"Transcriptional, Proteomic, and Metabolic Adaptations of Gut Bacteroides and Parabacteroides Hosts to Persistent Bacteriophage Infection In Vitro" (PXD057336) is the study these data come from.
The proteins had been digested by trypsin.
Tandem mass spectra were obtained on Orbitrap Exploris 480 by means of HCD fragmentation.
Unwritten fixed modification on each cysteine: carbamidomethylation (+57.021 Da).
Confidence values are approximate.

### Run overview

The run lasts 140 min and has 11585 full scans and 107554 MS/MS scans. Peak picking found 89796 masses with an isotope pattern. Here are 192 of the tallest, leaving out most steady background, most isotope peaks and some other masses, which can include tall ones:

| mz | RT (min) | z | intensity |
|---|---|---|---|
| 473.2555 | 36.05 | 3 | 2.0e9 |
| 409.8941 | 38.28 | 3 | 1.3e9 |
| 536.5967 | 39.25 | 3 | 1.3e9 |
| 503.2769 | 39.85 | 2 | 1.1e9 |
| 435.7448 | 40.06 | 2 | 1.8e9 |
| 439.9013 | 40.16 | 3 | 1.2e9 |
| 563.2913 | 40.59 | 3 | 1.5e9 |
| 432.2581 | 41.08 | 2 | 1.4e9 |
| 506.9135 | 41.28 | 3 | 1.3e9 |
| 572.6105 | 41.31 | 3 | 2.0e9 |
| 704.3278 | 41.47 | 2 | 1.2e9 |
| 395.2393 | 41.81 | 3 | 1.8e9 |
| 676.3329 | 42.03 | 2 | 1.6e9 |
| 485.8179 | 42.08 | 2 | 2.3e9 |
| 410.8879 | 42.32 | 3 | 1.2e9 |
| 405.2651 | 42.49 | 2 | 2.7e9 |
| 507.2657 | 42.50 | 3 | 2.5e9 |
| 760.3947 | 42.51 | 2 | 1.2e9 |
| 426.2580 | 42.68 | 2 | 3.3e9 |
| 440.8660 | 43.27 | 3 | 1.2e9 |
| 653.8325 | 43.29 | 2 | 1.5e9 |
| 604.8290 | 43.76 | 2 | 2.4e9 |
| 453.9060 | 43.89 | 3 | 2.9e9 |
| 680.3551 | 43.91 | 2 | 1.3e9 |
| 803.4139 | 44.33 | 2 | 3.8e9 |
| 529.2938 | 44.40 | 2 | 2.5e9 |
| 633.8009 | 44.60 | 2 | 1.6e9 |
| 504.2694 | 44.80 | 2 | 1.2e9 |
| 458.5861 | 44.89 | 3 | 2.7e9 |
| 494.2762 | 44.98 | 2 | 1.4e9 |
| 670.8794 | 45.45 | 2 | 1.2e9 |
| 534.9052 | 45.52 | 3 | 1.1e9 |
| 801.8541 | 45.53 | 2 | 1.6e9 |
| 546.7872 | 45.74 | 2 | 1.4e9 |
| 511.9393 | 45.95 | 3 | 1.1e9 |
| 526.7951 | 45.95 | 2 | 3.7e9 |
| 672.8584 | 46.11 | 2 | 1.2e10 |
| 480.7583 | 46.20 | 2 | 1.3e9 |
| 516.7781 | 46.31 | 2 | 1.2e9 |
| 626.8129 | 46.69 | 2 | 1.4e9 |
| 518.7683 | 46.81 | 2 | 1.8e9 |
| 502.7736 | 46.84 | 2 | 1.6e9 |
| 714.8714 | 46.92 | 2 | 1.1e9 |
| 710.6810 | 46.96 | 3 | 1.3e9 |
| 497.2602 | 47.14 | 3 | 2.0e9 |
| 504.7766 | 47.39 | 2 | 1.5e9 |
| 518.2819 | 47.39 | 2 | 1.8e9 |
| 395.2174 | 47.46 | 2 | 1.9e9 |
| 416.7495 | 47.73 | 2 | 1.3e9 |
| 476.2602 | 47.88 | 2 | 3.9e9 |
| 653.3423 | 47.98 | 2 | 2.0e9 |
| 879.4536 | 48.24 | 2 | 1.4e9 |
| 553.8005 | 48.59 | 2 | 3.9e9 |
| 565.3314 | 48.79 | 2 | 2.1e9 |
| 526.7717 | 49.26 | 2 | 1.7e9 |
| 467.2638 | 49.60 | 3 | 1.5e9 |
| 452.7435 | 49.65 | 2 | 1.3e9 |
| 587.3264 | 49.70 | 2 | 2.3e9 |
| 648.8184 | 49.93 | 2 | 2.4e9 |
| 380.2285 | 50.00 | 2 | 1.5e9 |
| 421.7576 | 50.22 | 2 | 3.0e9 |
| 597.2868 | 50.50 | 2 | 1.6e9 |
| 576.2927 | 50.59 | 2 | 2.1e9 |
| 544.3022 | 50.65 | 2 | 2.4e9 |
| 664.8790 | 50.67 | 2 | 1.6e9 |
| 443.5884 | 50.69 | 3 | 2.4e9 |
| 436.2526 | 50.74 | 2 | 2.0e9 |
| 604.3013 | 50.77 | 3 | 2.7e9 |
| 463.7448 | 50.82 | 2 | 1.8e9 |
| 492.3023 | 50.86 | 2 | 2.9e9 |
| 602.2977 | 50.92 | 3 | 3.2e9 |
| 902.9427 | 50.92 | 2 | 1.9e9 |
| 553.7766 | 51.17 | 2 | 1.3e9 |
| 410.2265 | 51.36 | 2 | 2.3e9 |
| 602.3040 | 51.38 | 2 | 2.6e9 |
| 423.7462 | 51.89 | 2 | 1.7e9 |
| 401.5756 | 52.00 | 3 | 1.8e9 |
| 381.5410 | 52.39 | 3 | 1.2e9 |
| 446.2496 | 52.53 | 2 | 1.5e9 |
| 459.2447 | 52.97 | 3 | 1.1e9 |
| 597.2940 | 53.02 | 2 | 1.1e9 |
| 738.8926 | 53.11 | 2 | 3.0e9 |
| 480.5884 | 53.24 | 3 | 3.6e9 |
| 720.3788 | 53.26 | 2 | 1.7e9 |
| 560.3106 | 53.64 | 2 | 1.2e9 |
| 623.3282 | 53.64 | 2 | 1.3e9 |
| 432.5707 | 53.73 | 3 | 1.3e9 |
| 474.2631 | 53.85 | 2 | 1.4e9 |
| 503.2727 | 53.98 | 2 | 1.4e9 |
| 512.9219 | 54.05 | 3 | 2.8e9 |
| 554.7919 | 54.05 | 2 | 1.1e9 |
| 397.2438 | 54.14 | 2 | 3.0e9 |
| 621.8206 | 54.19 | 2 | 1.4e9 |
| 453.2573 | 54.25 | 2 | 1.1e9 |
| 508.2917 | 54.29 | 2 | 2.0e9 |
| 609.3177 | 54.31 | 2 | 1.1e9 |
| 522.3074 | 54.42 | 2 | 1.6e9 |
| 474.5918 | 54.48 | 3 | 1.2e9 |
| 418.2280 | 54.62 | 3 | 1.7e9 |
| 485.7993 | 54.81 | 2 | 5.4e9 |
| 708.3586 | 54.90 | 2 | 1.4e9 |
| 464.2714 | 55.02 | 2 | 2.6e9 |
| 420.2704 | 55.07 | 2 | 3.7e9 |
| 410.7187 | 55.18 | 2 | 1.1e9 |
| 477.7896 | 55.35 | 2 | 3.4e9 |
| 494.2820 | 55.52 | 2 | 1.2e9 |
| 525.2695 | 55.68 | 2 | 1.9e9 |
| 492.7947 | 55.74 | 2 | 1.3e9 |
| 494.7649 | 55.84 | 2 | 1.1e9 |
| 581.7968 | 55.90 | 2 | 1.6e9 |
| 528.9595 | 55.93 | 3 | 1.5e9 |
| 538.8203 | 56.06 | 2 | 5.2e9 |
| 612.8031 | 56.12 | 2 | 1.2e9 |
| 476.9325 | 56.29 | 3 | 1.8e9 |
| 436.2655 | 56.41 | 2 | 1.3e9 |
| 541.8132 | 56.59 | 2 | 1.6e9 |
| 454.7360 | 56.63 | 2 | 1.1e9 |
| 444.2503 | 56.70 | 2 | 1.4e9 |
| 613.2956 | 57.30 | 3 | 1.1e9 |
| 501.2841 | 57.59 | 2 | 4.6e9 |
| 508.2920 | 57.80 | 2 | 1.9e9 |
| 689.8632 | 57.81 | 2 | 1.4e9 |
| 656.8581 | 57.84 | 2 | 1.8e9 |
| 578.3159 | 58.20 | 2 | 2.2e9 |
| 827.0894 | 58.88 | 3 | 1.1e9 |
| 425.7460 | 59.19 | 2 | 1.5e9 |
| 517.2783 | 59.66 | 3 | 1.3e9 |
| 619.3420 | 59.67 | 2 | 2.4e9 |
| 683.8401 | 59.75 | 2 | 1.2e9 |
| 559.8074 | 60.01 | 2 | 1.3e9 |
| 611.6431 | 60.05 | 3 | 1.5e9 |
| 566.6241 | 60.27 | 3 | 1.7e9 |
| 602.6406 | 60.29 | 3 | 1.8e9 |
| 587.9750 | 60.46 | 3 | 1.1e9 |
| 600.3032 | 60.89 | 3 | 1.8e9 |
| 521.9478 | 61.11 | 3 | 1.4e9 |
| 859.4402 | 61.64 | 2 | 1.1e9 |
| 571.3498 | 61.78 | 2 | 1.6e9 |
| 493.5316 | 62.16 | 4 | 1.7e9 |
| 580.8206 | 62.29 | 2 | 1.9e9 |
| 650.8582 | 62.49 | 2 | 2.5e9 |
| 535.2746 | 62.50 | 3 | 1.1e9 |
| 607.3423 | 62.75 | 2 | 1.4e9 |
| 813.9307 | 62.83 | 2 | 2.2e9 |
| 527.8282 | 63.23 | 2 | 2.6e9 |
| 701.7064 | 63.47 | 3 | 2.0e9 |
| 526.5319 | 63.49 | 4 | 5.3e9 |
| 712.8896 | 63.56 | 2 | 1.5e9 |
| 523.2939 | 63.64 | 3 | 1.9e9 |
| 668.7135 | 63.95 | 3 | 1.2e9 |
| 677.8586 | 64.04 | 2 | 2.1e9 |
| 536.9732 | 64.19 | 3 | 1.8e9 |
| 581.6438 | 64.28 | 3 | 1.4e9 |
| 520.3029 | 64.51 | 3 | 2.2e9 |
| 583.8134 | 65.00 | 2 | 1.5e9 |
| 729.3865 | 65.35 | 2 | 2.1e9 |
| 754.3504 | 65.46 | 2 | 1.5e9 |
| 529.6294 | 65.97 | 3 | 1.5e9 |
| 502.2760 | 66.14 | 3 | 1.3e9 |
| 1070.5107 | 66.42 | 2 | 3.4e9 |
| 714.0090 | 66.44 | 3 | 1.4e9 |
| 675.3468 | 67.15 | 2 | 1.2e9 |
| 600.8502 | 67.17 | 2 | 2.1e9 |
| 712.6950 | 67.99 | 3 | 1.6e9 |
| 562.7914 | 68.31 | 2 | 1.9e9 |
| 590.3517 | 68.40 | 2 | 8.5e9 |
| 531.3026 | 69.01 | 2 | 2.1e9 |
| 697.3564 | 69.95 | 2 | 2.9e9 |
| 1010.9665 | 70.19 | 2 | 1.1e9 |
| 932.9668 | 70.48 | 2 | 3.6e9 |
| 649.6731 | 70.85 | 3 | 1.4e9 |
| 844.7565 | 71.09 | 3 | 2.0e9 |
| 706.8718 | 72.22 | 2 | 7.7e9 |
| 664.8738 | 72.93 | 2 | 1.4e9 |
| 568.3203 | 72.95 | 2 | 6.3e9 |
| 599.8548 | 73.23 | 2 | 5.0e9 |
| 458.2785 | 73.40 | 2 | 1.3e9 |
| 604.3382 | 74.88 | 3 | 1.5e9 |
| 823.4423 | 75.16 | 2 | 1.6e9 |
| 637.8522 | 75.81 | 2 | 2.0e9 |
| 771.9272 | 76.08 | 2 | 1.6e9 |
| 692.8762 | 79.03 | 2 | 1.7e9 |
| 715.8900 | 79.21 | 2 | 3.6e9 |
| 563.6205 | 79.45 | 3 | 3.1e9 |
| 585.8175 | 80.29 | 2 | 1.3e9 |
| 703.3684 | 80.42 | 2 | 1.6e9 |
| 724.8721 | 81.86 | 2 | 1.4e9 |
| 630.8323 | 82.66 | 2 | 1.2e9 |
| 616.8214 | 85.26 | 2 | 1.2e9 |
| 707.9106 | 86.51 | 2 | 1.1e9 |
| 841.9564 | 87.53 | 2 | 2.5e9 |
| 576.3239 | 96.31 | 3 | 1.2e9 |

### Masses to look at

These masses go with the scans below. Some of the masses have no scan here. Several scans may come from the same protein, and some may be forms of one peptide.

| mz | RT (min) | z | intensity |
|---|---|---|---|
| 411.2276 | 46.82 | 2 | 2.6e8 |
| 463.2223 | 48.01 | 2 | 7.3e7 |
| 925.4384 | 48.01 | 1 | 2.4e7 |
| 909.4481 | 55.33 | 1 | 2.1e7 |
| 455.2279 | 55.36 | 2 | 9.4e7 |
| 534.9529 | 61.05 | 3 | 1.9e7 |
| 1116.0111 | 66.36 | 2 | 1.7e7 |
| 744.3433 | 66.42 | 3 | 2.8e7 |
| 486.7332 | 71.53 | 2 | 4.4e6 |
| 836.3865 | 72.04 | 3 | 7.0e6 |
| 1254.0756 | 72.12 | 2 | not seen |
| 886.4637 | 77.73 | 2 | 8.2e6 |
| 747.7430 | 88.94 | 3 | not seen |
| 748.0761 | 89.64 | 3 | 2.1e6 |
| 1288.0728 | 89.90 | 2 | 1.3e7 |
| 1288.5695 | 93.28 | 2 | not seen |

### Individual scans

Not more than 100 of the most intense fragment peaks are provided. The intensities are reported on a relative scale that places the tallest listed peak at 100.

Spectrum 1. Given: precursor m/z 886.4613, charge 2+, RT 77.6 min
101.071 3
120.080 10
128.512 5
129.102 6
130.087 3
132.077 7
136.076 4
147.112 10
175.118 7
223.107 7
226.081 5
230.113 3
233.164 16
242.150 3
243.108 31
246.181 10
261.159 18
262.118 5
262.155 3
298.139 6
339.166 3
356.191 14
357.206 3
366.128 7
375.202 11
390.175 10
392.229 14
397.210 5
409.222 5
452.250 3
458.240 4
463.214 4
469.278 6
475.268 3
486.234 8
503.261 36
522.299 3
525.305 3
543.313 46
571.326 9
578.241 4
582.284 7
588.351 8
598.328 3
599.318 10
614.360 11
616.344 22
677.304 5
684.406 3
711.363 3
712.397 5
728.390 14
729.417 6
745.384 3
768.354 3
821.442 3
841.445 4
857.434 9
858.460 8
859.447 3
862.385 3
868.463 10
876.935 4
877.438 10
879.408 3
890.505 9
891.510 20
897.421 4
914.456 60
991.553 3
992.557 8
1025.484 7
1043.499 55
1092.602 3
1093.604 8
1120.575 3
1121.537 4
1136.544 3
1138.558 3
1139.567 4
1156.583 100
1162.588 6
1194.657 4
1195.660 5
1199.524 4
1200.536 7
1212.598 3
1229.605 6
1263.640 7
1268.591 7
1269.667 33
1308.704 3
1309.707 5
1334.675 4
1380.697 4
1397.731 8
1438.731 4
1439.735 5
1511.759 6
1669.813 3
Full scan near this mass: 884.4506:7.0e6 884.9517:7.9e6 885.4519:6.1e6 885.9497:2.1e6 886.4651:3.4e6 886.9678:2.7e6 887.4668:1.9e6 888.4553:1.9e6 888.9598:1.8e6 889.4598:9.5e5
Proposed sequence: LFNQILEGENAPAEVK
Match confidence: secure, 99%
From: Pyruvate:ferredoxin (Flavodoxin) oxidoreductase (nifJ, A0AAQ0LLQ6, Bacteroides intestinalis)
Assigned peaks:
101.071 immonium Q
120.080 immonium F
129.102 y_1-H2O
130.087 y_1-NH3
147.112 y_1
233.164 a_2
242.150 int. QI
243.108 int. NQ
246.181 y_2
261.159 b_2
262.118 int. FN
298.139 int. PAE
356.191 int. NQI
375.202 b_3
390.175 int. FNQ
397.210 int. PAEV
469.278 int. NQIL
475.268 a_4
486.234 b_4-NH3
503.261 b_4
525.305 y_5-H2O
543.313 y_5
588.351 a_5
598.328 b_5-H2O
599.318 b_5-NH3
616.344 b_5
711.363 y_7-NH3
712.397 b_6-NH3
728.390 y_7
841.445 b_7-NH3
857.434 y_8
897.421 y_9-NH3
914.456 y_9
1025.484 y_10-H2O
1043.499 y_10
1156.583 y_11
1229.605 b_11
1269.667 y_12
1511.759 y_14

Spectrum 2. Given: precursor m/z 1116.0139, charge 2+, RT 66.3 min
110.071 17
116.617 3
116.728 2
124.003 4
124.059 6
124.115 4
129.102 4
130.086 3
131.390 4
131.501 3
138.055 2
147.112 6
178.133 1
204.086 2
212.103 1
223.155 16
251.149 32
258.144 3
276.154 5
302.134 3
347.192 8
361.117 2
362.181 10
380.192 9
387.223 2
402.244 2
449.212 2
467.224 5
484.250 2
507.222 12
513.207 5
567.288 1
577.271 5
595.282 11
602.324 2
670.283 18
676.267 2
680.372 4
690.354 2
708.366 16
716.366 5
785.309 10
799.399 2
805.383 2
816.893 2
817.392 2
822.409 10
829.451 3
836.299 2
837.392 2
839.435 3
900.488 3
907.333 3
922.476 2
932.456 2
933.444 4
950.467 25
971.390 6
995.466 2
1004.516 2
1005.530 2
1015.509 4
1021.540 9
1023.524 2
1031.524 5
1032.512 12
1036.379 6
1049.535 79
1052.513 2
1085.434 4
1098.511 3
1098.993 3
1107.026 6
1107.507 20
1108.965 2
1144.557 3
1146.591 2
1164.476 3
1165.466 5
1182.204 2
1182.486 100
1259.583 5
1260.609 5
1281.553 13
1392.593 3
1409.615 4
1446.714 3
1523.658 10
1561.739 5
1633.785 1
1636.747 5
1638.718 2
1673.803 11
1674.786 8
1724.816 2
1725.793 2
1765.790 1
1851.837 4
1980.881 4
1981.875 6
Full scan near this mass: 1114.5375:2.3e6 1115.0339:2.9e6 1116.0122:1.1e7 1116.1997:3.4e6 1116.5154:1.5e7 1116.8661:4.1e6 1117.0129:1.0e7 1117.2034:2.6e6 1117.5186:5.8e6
Proposed sequence: HLESQLNQVPNWDYCAEK
Match confidence: secure, 99%
From: Pyruvate:ferredoxin (Flavodoxin) oxidoreductase (nifJ, A0AAQ0LLQ6, Bacteroides intestinalis)
Assigned peaks:
110.071 immonium H
129.102 y_1-H2O
130.086 y_1-NH3
147.112 y_1
212.103 int. PN
223.155 a_2
251.149 b_2
258.144 y_2-H2O
276.154 y_2
347.192 y_3
361.117 int. CAE
362.181 b_3-H2O
380.192 b_3
449.212 b_4-H2O
467.224 b_4
484.250 int. QLNQ
507.222 y_4
513.207 int. PNWD
567.288 a_5
577.271 b_5-H2O
595.282 b_5
670.283 y_5
676.267 int. PNWDY
680.372 a_6
690.354 b_6-H2O
708.366 b_6
785.309 y_6
805.383 b_7-NH3
822.409 b_7
836.299 int. PNWDYC
922.476 a_8
932.456 b_8-H2O
933.444 b_8-NH3
950.467 b_8
971.390 y_7
1021.540 a_9
1031.524 b_9-H2O
1032.512 b_9-NH3
1049.535 b_9
1085.434 y_8
1107.507 p-NH3++
1146.591 b_10
1164.476 y_9-H2O
1165.466 y_9-NH3
1182.486 y_9
1281.553 y_10
1392.593 y_11-NH3
1409.615 y_11
1446.714 b_12
1523.658 y_12
1561.739 b_13
1636.747 y_13
1851.837 y_15
1980.881 y_16
1981.875 y_16 isotope

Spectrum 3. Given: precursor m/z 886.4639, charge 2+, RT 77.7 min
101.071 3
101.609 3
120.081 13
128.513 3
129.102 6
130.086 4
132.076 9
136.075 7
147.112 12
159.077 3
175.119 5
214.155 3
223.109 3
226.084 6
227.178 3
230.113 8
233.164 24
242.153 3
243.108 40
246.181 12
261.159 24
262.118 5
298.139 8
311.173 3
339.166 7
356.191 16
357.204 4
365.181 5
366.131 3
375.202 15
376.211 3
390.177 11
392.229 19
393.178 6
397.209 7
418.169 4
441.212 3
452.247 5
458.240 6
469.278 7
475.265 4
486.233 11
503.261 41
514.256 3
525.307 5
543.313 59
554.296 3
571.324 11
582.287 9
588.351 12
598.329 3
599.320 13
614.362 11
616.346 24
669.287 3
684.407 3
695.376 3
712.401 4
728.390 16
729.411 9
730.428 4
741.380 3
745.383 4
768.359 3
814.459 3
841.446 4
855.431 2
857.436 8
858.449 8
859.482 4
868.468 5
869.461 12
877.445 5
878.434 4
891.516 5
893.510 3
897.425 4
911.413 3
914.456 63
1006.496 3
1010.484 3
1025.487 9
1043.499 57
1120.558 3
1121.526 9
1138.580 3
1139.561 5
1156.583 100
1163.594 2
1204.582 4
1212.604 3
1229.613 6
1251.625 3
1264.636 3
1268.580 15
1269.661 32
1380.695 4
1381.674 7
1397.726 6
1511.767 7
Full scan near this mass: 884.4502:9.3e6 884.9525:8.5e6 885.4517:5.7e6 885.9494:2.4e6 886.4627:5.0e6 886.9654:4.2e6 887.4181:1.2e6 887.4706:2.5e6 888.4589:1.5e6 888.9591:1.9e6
Same precursor as scan 1 and at about the same time. Shared peaks include scan 1's y_5, y_7, y_8, y_9, y_10, y_11, y_12 and y_14.
Proposed sequence: LFNQILEGENAPAEVK
Match confidence: secure, 99%
From: Pyruvate:ferredoxin (Flavodoxin) oxidoreductase (nifJ, A0AAQ0LLQ6, Bacteroides intestinalis)
Assigned peaks:
101.071 immonium Q
120.081 immonium F
129.102 y_1-H2O
130.086 y_1-NH3
147.112 y_1
233.164 a_2
243.108 int. NQ
246.181 y_2
261.159 b_2
262.118 int. FN
298.139 int. PAE
356.191 int. NQI
375.202 b_3
390.177 int. FNQ
397.209 int. PAEV
469.278 int. NQIL
475.265 a_4
486.233 b_4-NH3
503.261 b_4
525.307 y_5-H2O
543.313 y_5
588.351 a_5
598.329 b_5-H2O
599.320 b_5-NH3
616.346 b_5
712.401 b_6-NH3
728.390 y_7
841.446 b_7-NH3
857.436 y_8
897.425 y_9-NH3
914.456 y_9
1025.487 y_10-H2O
1043.499 y_10
1138.580 y_11-H2O
1139.561 y_11-NH3
1156.583 y_11
1229.613 b_11
1269.661 y_12
1511.767 y_14
Probably co-isolated: TGAYIFDEQM[Oxidation]VLNEK (2+), giving b_2 159.077, b_3 230.113, b_4 393.178, b_7 768.359, y_7 877.445, y_10 1268.580

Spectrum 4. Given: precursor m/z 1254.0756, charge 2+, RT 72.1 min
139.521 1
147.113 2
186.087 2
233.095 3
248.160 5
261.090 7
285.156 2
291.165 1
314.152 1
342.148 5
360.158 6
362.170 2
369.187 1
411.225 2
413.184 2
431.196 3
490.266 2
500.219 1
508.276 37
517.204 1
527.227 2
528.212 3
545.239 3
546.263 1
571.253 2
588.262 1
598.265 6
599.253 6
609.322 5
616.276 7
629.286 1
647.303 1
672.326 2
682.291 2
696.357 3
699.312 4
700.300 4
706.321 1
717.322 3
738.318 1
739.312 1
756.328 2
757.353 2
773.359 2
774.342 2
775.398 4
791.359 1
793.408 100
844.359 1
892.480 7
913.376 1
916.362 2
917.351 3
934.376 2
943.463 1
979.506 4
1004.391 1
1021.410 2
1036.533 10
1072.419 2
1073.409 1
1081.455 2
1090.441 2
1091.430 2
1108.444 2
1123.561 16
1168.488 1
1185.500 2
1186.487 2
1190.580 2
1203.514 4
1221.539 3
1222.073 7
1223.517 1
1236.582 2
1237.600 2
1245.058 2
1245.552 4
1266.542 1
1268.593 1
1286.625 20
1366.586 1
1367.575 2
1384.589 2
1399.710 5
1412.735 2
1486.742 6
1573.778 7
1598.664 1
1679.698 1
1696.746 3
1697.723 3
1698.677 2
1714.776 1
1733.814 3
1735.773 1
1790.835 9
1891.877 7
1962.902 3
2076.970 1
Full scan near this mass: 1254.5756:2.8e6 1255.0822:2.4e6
Proposed sequence: EMVANATGCSSIYSGSVPSTPYTK
Match confidence: secure, 99%
From: Pyruvate:ferredoxin (Flavodoxin) oxidoreductase (nifJ, A0AAQ0LLQ6, Bacteroides intestinalis)
Assigned peaks:
147.113 y_1
186.087 int. AN
233.095 a_2
248.160 y_2
261.090 b_2
285.156 int. VAN
342.148 b_3-H2O
360.158 b_3
362.170 int. TPY
411.225 y_3
413.184 b_4-H2O
431.196 b_4
490.266 y_4-H2O
508.276 y_4
527.227 b_5-H2O
528.212 b_5-NH3
545.239 b_5
598.265 b_6-H2O
599.253 b_6-NH3
609.322 y_5
616.276 b_6
647.303 int. PSTPYT
696.357 y_6
699.312 b_7-H2O
700.300 b_7-NH3
717.322 b_7
756.328 b_8-H2O
774.342 b_8
775.398 y_7-H2O
793.408 y_7
892.480 y_8
916.362 b_9-H2O
917.351 b_9-NH3
934.376 b_9
979.506 y_9
1004.391 b_10-NH3
1021.410 b_10
1036.533 y_10
1090.441 b_11-H2O
1108.444 b_11
1123.561 y_11
1203.514 b_12-H2O
1221.539 b_12
1245.058 p-H2O++
1245.552 p-NH3++
1286.625 y_12
1366.586 b_13-H2O
1367.575 b_13-NH3
1384.589 b_13
1399.710 y_13
1486.742 y_14
1573.778 y_15
1598.664 b_16-NH3
1696.746 b_17-H2O
1697.723 b_17-NH3
1733.814 y_16
1790.835 y_17
1891.877 y_18
1962.902 y_19
2076.970 y_20

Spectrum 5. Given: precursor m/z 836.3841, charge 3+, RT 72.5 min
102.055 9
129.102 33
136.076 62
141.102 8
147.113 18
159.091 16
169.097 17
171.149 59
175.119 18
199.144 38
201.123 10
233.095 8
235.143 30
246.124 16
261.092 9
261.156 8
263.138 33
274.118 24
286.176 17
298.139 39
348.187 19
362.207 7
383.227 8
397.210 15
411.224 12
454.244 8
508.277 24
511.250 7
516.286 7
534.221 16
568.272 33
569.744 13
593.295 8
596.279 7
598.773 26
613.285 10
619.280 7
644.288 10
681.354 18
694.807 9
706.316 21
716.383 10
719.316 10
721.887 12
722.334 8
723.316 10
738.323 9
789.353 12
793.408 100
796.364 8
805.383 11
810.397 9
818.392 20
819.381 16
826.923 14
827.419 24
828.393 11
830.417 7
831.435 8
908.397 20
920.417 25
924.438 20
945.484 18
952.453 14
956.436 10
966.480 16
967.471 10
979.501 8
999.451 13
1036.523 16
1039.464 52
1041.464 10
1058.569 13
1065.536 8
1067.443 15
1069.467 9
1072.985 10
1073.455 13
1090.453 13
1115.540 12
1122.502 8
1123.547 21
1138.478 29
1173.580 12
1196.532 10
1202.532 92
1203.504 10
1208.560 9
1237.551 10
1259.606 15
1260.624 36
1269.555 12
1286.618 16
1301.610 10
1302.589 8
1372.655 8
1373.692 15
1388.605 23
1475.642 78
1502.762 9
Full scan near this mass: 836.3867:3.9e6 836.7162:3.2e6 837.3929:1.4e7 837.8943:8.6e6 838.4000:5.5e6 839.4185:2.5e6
The same neutral mass as scan 4, at another charge and at about the same time. Recurring here: scan 4's y_1, y_3, y_4, y_7, y_9, y_10, y_11 and y_12.
Proposed sequence: EMVANATGCSSIYSGSVPSTPYTK
Match confidence: probable, 90%
From: Pyruvate:ferredoxin (Flavodoxin) oxidoreductase (nifJ, A0AAQ0LLQ6, Bacteroides intestinalis)
Assigned peaks:
102.055 a_1
129.102 y_1-H2O
136.076 immonium Y
147.113 y_1
233.095 a_2
246.124 y_4-NH3++
261.092 b_2
397.210 y_7++
411.224 y_3
508.277 y_4
793.408 y_7
979.501 y_9
1036.523 y_10
1115.540 y_22-NH3++
1123.547 y_11
1203.504 b_12-H2O
1286.618 y_12

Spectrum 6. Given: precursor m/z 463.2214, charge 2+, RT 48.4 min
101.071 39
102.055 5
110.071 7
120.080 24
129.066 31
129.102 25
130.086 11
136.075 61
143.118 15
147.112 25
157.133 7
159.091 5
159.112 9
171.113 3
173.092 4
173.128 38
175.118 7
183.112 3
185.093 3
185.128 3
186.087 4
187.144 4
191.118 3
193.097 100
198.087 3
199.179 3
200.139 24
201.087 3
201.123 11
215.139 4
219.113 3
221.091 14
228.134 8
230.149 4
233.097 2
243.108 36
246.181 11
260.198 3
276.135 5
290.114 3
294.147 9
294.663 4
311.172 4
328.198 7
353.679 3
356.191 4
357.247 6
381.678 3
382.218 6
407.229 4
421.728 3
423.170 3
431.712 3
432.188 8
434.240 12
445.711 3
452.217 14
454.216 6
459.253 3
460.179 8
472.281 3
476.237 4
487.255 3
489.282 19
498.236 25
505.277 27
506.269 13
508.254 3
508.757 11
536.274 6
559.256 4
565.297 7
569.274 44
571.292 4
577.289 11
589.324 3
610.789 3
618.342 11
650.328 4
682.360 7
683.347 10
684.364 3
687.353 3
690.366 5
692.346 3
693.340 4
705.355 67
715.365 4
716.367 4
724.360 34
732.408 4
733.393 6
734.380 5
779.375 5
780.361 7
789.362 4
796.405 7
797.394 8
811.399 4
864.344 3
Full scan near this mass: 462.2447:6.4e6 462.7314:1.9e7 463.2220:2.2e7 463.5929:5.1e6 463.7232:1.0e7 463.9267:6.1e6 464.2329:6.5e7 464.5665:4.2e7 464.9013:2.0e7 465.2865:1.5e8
Proposed sequence: GANFEM[Oxidation]LK
Match confidence: probable, 85%
From: Pyruvate:ferredoxin (Flavodoxin) oxidoreductase (nifJ, A0AAQ0LLQ6, Bacteroides intestinalis)
Assigned peaks:
101.071 a_2
102.055 immonium E
120.080 immonium F
129.066 b_2
129.102 y_1-H2O
130.086 y_1-NH3
147.112 y_1
243.108 b_3
260.198 y_2
407.229 y_3
454.216 p-H2O++
536.274 y_4
683.347 y_5
779.375 y_6-H2O
780.361 y_6-NH3
797.394 y_6
Probably co-isolated: GANIAGFM[Oxidation]K (2+), giving y_2 294.147, b_4 356.191, y_4 498.236, y_5 569.274, y_6 682.360, y_7 796.405

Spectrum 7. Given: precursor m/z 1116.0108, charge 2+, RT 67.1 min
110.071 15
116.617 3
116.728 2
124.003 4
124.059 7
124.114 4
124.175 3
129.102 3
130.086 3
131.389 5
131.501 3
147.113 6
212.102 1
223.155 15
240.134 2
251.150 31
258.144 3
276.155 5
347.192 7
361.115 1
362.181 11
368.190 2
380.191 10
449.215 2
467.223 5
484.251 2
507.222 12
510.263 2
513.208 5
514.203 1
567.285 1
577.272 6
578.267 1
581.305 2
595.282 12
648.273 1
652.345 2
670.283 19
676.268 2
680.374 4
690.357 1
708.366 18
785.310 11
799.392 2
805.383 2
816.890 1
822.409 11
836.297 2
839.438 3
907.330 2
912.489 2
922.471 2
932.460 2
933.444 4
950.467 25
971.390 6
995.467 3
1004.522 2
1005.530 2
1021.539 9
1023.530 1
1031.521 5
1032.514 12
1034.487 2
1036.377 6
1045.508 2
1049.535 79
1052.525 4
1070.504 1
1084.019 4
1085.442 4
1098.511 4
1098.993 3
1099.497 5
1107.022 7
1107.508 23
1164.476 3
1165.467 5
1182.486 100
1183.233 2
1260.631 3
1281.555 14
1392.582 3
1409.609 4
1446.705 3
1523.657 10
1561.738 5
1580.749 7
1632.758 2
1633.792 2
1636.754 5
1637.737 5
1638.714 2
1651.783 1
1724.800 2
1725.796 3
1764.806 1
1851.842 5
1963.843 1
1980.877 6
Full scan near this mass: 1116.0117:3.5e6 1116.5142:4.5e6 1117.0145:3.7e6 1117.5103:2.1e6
The same precursor as scan 2. Shared peaks include scan 2's y_8, y_9, y_10, y_11, y_12, y_13, y_15 and y_16.
Proposed sequence: HLESQLNQVPNWDYCAEK
Match confidence: secure, 99%
From: Pyruvate:ferredoxin (Flavodoxin) oxidoreductase (nifJ, A0AAQ0LLQ6, Bacteroides intestinalis)
Assigned peaks:
110.071 immonium H
129.102 y_1-H2O
130.086 y_1-NH3
147.113 y_1
212.102 int. PN
223.155 a_2
251.150 b_2
258.144 y_2-H2O
276.155 y_2
347.192 y_3
361.115 int. CAE
362.181 b_3-H2O
380.191 b_3
449.215 b_4-H2O
467.223 b_4
484.251 int. QLNQ
507.222 y_4
513.208 int. PNWD
567.285 a_5
577.272 b_5-H2O
595.282 b_5
670.283 y_5
676.268 int. PNWDY
680.374 a_6
690.357 b_6-H2O
708.366 b_6
785.310 y_6
805.383 b_7-NH3
822.409 b_7
836.297 int. PNWDYC
922.471 a_8
932.460 b_8-H2O
933.444 b_8-NH3
950.467 b_8
971.390 y_7
1021.539 a_9
1031.521 b_9-H2O
1032.514 b_9-NH3
1049.535 b_9
1085.442 y_8
1164.476 y_9-H2O
1165.467 y_9-NH3
1182.486 y_9
1260.631 b_11
1281.555 y_10
1392.582 y_11-NH3
1409.609 y_11
1446.705 b_12
1523.657 y_12
1561.738 b_13
1636.754 y_13
1724.800 b_14
1725.796 b_14 isotope
1764.806 y_14
1851.842 y_15
1963.843 y_16-NH3
1980.877 y_16

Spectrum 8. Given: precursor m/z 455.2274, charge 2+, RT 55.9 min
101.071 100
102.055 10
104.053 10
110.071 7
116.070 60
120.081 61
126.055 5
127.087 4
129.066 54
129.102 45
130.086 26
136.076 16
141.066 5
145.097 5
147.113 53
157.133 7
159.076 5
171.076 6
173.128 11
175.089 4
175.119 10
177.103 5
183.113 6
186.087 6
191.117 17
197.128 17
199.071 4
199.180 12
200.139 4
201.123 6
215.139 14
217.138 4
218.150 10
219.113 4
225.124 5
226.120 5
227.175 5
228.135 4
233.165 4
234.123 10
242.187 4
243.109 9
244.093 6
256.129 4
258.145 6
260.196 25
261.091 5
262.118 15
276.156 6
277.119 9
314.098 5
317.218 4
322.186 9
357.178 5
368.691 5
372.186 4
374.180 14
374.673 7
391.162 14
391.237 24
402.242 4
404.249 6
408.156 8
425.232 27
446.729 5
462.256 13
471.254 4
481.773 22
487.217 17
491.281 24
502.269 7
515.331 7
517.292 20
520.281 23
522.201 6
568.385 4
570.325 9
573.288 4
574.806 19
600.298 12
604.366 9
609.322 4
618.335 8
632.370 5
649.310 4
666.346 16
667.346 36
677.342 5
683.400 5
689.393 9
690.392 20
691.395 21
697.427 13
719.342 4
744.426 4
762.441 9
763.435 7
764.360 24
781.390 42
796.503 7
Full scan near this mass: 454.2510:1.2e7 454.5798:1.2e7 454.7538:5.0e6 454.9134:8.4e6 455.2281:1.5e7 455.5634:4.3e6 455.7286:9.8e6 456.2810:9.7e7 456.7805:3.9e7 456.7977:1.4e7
Compared with scan 6, the neutral mass is about 15.99 Da lighter. Recurring here: scan 6's b_2, b_3, y_1 and y_2. Moved by the same mass: that scan's y_3 to 391.237, y_4 to 520.281, y_5 to 667.346, y_6 to 781.390.
Proposed sequence: GANFEMLK
Match confidence: secure, 99%
From: Pyruvate:ferredoxin (Flavodoxin) oxidoreductase (nifJ, A0AAQ0LLQ6, Bacteroides intestinalis)
Assigned peaks:
101.071 a_2
102.055 immonium E
104.053 immonium M
120.081 immonium F
129.066 b_2
129.102 y_1-H2O
130.086 y_1-NH3
147.113 y_1
242.187 y_2-H2O
243.109 b_3
260.196 y_2
391.162 int. NFE
391.237 y_3
408.156 int. FEM
502.269 y_4-H2O
520.281 y_4
522.201 int. NFEM
667.346 y_5
764.360 y_6-NH3
781.390 y_6

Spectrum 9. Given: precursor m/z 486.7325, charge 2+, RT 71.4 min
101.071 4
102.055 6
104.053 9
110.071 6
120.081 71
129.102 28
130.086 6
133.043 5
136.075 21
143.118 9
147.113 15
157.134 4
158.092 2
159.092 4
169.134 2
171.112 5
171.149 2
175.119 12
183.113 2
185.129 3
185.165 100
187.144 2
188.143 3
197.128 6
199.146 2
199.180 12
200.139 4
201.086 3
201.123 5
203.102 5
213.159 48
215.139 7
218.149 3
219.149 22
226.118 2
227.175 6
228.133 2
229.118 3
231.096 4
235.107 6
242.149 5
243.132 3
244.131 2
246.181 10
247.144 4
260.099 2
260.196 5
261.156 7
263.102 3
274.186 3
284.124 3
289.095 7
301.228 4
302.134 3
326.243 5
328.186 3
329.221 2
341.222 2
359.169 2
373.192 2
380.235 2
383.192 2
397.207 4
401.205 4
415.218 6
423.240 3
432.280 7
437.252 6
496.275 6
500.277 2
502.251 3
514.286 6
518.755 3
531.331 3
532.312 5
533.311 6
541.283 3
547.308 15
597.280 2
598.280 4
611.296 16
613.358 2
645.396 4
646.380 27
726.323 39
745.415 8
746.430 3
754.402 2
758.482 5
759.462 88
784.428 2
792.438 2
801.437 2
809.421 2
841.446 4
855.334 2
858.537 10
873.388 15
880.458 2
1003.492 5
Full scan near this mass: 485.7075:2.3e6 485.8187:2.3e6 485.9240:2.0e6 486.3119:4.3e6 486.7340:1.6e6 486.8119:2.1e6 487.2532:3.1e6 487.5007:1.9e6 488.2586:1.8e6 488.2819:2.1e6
Proposed sequence: VFDGMTFR
Match confidence: secure, 99%
From: Pyruvate:ferredoxin (Flavodoxin) oxidoreductase (nifJ, A0AAQ0LLQ6, Bacteroides intestinalis)
Assigned peaks:
104.053 immonium M
120.081 immonium F
158.092 y_1-NH3
175.119 y_1
219.149 a_2
247.144 b_2
611.296 y_5
726.323 y_6
873.388 y_7
Probably co-isolated: LVLVDSVVK (2+), giving y_1 147.113, b_2 213.159, y_2 246.181, b_3 326.243, y_4 432.280, y_5 547.308, y_6 646.380, y_7 759.462

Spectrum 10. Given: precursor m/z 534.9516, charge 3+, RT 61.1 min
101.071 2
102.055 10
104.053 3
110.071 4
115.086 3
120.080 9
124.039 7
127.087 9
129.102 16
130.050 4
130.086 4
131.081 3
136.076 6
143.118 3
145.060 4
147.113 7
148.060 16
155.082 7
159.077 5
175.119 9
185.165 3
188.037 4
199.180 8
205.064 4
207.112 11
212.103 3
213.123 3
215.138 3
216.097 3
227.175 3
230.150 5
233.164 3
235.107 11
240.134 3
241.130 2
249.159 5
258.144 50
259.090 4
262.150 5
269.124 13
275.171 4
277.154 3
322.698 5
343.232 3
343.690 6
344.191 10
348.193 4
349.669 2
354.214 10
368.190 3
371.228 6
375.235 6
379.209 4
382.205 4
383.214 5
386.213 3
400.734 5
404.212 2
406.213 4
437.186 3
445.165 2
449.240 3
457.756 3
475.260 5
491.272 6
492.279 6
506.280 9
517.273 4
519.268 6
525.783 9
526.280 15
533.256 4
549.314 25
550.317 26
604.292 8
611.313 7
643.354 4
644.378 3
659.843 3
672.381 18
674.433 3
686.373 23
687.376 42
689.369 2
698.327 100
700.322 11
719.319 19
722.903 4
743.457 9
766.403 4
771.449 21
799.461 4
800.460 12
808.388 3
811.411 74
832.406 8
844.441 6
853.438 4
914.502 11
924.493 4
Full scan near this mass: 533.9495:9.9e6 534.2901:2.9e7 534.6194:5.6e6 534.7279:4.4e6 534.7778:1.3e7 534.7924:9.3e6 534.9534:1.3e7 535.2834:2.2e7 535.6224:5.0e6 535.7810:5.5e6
Proposed sequence: ASIRPFVLDAEEQK
Match confidence: secure, 99%
From: Pyruvate:ferredoxin (Flavodoxin) oxidoreductase (nifJ, A0AAQ0LLQ6, Bacteroides intestinalis)
Assigned peaks:
101.071 immonium Q
102.055 immonium E
120.080 immonium F
129.102 y_1-H2O
130.086 y_1-NH3
131.081 a_2
147.113 y_1
159.077 b_2
258.144 y_2-NH3
275.171 y_2
404.212 y_3
533.256 y_4
604.292 y_5
672.381 b_6
719.319 y_6
743.457 a_7
766.403 y_13++
771.449 b_7
832.406 y_7

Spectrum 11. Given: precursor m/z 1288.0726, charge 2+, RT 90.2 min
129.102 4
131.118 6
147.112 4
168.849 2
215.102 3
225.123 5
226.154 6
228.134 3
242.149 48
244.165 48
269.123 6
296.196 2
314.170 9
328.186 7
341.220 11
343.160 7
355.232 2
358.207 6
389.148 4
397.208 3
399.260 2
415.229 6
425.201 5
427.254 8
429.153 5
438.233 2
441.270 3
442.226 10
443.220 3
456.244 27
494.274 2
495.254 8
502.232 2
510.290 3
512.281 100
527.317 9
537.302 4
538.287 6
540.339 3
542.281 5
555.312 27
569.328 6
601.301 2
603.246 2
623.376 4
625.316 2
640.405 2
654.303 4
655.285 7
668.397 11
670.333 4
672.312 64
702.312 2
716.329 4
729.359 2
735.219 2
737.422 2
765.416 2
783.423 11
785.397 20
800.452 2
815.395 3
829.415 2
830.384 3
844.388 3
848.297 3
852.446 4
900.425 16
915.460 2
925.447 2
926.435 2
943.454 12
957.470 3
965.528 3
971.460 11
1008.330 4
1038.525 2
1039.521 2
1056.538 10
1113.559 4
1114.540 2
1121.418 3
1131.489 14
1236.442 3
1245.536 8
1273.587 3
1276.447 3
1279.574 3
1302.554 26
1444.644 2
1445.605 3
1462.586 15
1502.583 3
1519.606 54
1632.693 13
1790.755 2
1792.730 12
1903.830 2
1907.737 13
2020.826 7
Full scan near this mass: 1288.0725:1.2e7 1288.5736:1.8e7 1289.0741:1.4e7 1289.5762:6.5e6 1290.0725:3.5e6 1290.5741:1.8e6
Proposed sequence: IQVDVLDCLGCGNCADICPGNPK
Match confidence: secure, 99%
From: Pyruvate:ferredoxin (Flavodoxin) oxidoreductase (nifJ, A0AAQ0LLQ6, Bacteroides intestinalis)
Assigned peaks:
129.102 y_1-H2O
147.112 y_1
215.102 int. VD
225.123 b_2-NH3
226.154 y_2-H2O
228.134 int. QV
242.149 b_2
244.165 y_2
269.123 int. PGN
314.170 int. VDV
328.186 int. DVL
341.220 b_3
343.160 int. QVD
358.207 y_3
389.148 int. LDC
415.229 y_4
427.254 int. VDVL
429.153 int. CPGN
438.233 b_4-H2O
442.226 int. QVDV
456.244 b_4
495.254 y_5-NH3
502.232 int. LDCL
512.281 y_5
527.317 a_5
537.302 b_5-H2O
538.287 b_5-NH3
555.312 b_5
640.405 a_6
655.285 y_6-NH3
668.397 b_6
672.312 y_6
765.416 b_7-H2O
783.423 b_7
785.397 y_7
900.425 y_8
915.460 a_8
925.447 b_8-H2O
926.435 b_8-NH3
943.454 b_8
971.460 y_9
1038.525 b_9-H2O
1039.521 b_9-H2O isotope
1056.538 b_9
1113.559 b_10
1131.489 y_10
1245.536 y_11
1273.587 b_11
1302.554 y_12
1444.644 b_13
1462.586 y_13
1502.583 y_14-NH3
1519.606 y_14
1632.693 y_15
1790.755 b_16
1792.730 y_16
1903.830 b_17
1907.737 y_17
2020.826 y_18

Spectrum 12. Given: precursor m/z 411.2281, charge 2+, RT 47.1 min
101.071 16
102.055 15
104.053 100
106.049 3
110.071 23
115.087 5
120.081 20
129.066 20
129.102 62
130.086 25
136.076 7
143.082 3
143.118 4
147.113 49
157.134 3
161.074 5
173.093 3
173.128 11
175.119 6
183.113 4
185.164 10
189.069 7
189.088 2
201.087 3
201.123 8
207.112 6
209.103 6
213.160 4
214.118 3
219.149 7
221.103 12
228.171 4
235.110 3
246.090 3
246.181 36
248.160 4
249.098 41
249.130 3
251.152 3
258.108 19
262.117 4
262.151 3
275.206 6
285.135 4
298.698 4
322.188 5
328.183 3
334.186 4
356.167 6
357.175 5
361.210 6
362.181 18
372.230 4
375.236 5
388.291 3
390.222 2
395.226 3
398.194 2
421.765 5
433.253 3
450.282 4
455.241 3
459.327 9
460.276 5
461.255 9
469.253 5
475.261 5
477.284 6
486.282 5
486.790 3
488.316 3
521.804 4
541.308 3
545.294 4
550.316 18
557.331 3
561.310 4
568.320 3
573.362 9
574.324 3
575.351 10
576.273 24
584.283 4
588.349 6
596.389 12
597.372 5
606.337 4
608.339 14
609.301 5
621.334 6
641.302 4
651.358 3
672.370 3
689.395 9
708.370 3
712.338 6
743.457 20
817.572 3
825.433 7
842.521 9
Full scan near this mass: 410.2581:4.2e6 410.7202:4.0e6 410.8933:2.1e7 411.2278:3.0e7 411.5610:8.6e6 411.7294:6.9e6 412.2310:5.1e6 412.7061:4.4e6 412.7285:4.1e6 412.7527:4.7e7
Proposed sequence: [Gln->pyro-Glu]-QHLVDVK
Match confidence: secure, 98%
From: Pyruvate:ferredoxin (Flavodoxin) oxidoreductase (nifJ, A0AAQ0LLQ6, Bacteroides intestinalis)
Assigned peaks:
101.071 immonium Q
110.071 immonium H
129.102 y_1-H2O
130.086 y_1-NH3
147.113 y_1
221.103 a_2
228.171 y_2-H2O
246.181 y_2
249.098 b_2
334.186 a_3
361.210 y_3
362.181 b_3
433.253 a_4
460.276 y_4
461.255 b_4
573.362 y_5
576.273 b_5
Probably co-isolated: MGAEVFHALKK (3+), giving b_2 189.069, y_2 275.206, y_3 388.291, y_4 459.327, y_5 596.389, y_6 743.457, y_7 842.521

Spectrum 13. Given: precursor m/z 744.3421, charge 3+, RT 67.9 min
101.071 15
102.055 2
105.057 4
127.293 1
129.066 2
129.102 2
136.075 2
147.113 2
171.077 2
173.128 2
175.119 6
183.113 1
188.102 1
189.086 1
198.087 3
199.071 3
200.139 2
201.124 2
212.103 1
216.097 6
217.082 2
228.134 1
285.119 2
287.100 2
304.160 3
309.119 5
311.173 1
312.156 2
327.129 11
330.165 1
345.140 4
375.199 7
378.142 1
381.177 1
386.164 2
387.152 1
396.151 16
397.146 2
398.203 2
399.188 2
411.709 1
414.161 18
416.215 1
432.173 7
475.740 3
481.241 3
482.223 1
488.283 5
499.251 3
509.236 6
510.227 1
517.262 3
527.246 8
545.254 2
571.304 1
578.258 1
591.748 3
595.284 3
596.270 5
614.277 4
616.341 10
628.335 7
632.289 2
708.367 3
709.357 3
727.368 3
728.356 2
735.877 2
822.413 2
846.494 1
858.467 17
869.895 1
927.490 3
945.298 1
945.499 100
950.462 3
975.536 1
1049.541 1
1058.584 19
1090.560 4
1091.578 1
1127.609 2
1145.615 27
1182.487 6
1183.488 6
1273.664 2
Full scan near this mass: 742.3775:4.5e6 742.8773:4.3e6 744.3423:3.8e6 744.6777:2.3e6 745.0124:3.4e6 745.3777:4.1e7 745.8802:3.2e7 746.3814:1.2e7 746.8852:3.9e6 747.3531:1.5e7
The same neutral mass as scan 7, at another charge. Shared peaks include scan 7's b_5, b_6, b_7, b_8, b_9, y_1 and y_9.
Proposed sequence: HLESQLNQVPNWDYCAEK
Match confidence: probable, 90%
From: Pyruvate:ferredoxin (Flavodoxin) oxidoreductase (nifJ, A0AAQ0LLQ6, Bacteroides intestinalis)
Assigned peaks:
101.071 immonium Q
102.055 immonium E
129.102 y_1-H2O
136.075 immonium Y
147.113 y_1
327.129 y_5-NH3++
330.165 y_3-NH3
411.709 b_7++
475.740 b_8++
578.258 b_5-NH3
591.748 y_9++
595.284 b_5
708.367 b_6
822.413 b_7
950.462 b_8
1049.541 b_9
1182.487 y_9
1183.488 y_9 isotope

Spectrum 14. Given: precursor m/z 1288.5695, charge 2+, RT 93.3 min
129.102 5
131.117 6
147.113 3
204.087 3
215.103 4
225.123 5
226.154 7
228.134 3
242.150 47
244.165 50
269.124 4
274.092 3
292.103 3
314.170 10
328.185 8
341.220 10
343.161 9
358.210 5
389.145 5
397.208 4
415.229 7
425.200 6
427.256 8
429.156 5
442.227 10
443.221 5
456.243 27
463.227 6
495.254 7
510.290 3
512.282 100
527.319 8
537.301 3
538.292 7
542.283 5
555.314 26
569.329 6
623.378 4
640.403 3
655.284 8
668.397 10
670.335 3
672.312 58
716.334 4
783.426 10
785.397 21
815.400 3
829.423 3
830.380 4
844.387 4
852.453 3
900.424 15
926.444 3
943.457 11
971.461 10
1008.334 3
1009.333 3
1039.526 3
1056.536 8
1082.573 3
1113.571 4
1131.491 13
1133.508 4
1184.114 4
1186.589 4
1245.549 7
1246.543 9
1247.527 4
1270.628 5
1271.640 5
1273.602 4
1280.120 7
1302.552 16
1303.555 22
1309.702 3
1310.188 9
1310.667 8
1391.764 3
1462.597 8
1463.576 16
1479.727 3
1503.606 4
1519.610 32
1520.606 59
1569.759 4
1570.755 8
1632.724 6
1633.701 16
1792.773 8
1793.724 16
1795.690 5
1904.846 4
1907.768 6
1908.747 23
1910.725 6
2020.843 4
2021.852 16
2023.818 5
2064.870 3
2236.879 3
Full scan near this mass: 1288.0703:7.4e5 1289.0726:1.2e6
Against scan 11, this peptide measures about 0.99 Da heavier. Recurring here: scan 11's y_3, y_4, y_5, y_6, y_7, y_8, y_9 and y_10. Shifted by that mass: that scan's b_17 to 1904.846, y_11 to 1246.543, y_12 to 1303.555, y_13 to 1463.576, y_14 to 1520.606.
Proposed sequence: IQVDVLDCLGCGN[Deamidated]CADICPGNPK
Match confidence: probable, 90%
From: Pyruvate:ferredoxin (Flavodoxin) oxidoreductase (nifJ, A0AAQ0LLQ6, Bacteroides intestinalis)
Assigned peaks:
129.102 y_1-H2O
147.113 y_1
215.103 int. VD
225.123 b_2-NH3
226.154 y_2-H2O
228.134 int. QV
242.150 b_2
244.165 y_2
269.124 int. PGN
314.170 int. VDV
328.185 int. DVL
341.220 b_3
343.161 int. QVD
358.210 y_3
415.229 y_4
427.256 int. VDVL
429.156 int. CPGN
442.227 int. QVDV
456.243 b_4
495.254 y_5-NH3
512.282 y_5
527.319 a_5
537.301 b_5-H2O
538.292 b_5-NH3
555.314 b_5
640.403 a_6
655.284 y_6-NH3
668.397 b_6
672.312 y_6
783.426 b_7
785.397 y_7
900.424 y_8
926.444 b_8-NH3
943.457 b_8
971.461 y_9
1039.526 b_9-NH3
1056.536 b_9
1113.571 b_10
1131.491 y_10
1246.543 y_11
1273.602 b_11
1303.555 y_12
1463.576 y_13
1520.606 y_14
1633.701 y_15
1793.724 y_16
1904.846 b_17
1908.747 y_17
2021.852 y_18
2064.870 b_18

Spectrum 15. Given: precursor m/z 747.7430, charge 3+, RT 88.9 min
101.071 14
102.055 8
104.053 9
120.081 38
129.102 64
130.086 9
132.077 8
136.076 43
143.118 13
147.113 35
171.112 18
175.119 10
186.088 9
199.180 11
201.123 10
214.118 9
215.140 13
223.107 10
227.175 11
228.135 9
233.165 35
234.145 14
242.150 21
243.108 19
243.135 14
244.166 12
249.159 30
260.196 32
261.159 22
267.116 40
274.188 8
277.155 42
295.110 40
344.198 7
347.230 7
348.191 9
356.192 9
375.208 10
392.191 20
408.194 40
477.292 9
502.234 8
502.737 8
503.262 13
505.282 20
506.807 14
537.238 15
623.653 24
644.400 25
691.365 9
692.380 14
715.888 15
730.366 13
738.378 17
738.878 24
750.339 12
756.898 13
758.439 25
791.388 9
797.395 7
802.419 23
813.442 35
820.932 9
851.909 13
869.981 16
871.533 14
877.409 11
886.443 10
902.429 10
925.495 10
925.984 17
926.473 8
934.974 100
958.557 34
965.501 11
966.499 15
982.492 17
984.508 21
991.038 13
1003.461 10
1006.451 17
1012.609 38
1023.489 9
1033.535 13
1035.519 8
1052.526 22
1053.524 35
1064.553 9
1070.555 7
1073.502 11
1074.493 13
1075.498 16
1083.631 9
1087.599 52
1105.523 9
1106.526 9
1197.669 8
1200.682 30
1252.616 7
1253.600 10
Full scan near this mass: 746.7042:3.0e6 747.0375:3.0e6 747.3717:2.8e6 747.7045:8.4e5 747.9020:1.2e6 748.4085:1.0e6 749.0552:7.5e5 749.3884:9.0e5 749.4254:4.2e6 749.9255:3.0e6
Relative to scan 3, the neutral mass is about 469.29 Da heavier. The peaks in common include scan 3's b_2, b_3, b_4 and y_1. Moved by the same mass: that scan's y_5 to 1012.609 (y_9 here), y_7 to 1197.669 (y_11 here).
Proposed sequence: LFNQILEGENAPAEVKEVLK
Match confidence: secure, 99%
From: Pyruvate:ferredoxin (Flavodoxin) oxidoreductase (nifJ, A0AAQ0LLQ6, Bacteroides intestinalis)
Assigned peaks:
101.071 immonium Q
102.055 immonium E
120.081 immonium F
129.102 y_1-H2O
130.086 y_1-NH3
147.113 y_1
233.165 a_2
260.196 y_2
261.159 b_2
356.192 int. NQI
375.208 b_3
503.262 b_4
506.807 y_9++
692.380 y_13++
756.898 y_14++
813.442 y_15++
869.981 y_16++
925.495 y_17-NH3++
982.492 b_18-H2O++
991.038 y_18++
1012.609 y_9
1064.553 y_19++
1083.631 y_10
1197.669 y_11
Probably co-isolated: M[Oxidation]FLESINPSLISK (2+), giving y_2 234.145, b_2 295.110, y_3 347.230, b_3 408.194, b_4 537.238, y_6 644.400, y_7 758.439, y_9 958.557, y_10 1087.599, y_11 1200.682

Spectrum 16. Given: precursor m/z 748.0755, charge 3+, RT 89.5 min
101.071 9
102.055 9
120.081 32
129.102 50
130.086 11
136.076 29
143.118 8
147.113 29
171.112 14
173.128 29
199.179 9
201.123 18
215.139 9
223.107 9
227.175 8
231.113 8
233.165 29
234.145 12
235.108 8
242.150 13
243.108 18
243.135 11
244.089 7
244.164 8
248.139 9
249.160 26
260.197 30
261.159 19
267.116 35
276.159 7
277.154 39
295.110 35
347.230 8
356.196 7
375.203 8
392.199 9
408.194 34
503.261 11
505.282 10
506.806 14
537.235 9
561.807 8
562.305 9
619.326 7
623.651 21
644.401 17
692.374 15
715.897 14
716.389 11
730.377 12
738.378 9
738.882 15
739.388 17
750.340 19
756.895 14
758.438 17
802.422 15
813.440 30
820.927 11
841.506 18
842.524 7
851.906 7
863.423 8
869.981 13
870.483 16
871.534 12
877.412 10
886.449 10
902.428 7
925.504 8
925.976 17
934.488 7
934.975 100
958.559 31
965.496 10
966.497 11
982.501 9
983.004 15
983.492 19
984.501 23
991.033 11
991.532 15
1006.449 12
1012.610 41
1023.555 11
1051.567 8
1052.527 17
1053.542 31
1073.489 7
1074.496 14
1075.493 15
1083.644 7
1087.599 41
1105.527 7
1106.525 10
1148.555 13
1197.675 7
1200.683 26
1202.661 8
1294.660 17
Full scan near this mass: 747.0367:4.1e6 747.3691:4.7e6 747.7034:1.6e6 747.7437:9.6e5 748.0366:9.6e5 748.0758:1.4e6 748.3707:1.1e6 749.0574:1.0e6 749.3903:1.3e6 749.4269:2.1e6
Proposed sequence: LFNQILEGENAPAEVKEVLK with an M+1 precursor
Match confidence: secure, 99%
From: Pyruvate:ferredoxin (Flavodoxin) oxidoreductase (nifJ, A0AAQ0LLQ6, Bacteroides intestinalis)
Assigned peaks:
101.071 immonium Q
102.055 immonium E
120.081 immonium F
129.102 y_1-H2O
130.086 y_1-NH3
147.113 y_1
233.165 a_2
260.197 y_2
261.159 b_2
375.203 b_3
503.261 b_4
506.806 y_9++
692.374 y_13++
756.895 y_14++
813.440 y_15++
869.981 y_16++
870.483 y_16++ isotope
925.504 y_17-NH3++
982.501 b_18-H2O++
983.004 b_18-NH3++
991.033 y_18++
991.532 y_18++ isotope
1012.610 y_9
1083.644 y_10
1197.675 y_11

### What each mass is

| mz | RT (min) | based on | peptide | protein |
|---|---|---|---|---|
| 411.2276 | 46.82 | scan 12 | [Gln->pyro-Glu]-QHLVDVK | nifJ |
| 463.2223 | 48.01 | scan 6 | GANFEM[Oxidation]LK | nifJ |
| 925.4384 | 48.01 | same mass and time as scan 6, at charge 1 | GANFEM[Oxidation]LK | nifJ |
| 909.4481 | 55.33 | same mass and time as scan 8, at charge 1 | GANFEMLK | nifJ |
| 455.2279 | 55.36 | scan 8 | GANFEMLK | nifJ |
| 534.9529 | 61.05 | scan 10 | ASIRPFVLDAEEQK | nifJ |
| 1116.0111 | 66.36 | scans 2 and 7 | HLESQLNQVPNWDYCAEK | nifJ |
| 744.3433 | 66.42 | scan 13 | HLESQLNQVPNWDYCAEK | nifJ |
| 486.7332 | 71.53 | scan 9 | VFDGMTFR | nifJ |
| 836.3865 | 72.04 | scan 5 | EMVANATGCSSIYSGSVPSTPYTK | nifJ |
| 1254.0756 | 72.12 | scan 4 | EMVANATGCSSIYSGSVPSTPYTK | nifJ |
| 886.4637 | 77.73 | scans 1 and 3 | LFNQILEGENAPAEVK | nifJ |
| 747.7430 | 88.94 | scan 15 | LFNQILEGENAPAEVKEVLK | nifJ |
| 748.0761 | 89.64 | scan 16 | LFNQILEGENAPAEVKEVLK with an M+1 precursor | nifJ |
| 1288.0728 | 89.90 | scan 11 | IQVDVLDCLGCGNCADICPGNPK | nifJ |
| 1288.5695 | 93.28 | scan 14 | IQVDVLDCLGCGN[Deamidated]CADICPGNPK | nifJ |

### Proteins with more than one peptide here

- Scans 1, 2, 3, 4, 5, 6, 7, 8, 9, 10, 11, 12, 13, 14, 15 and 16: 9 peptides of Pyruvate:ferredoxin (Flavodoxin) oxidoreductase (nifJ, A0AAQ0LLQ6, Bacteroides intestinalis). These scans cover residues 703-724, 729-759, 769-786, 791-797, 836-859 and 897-916 of its 1185 residues.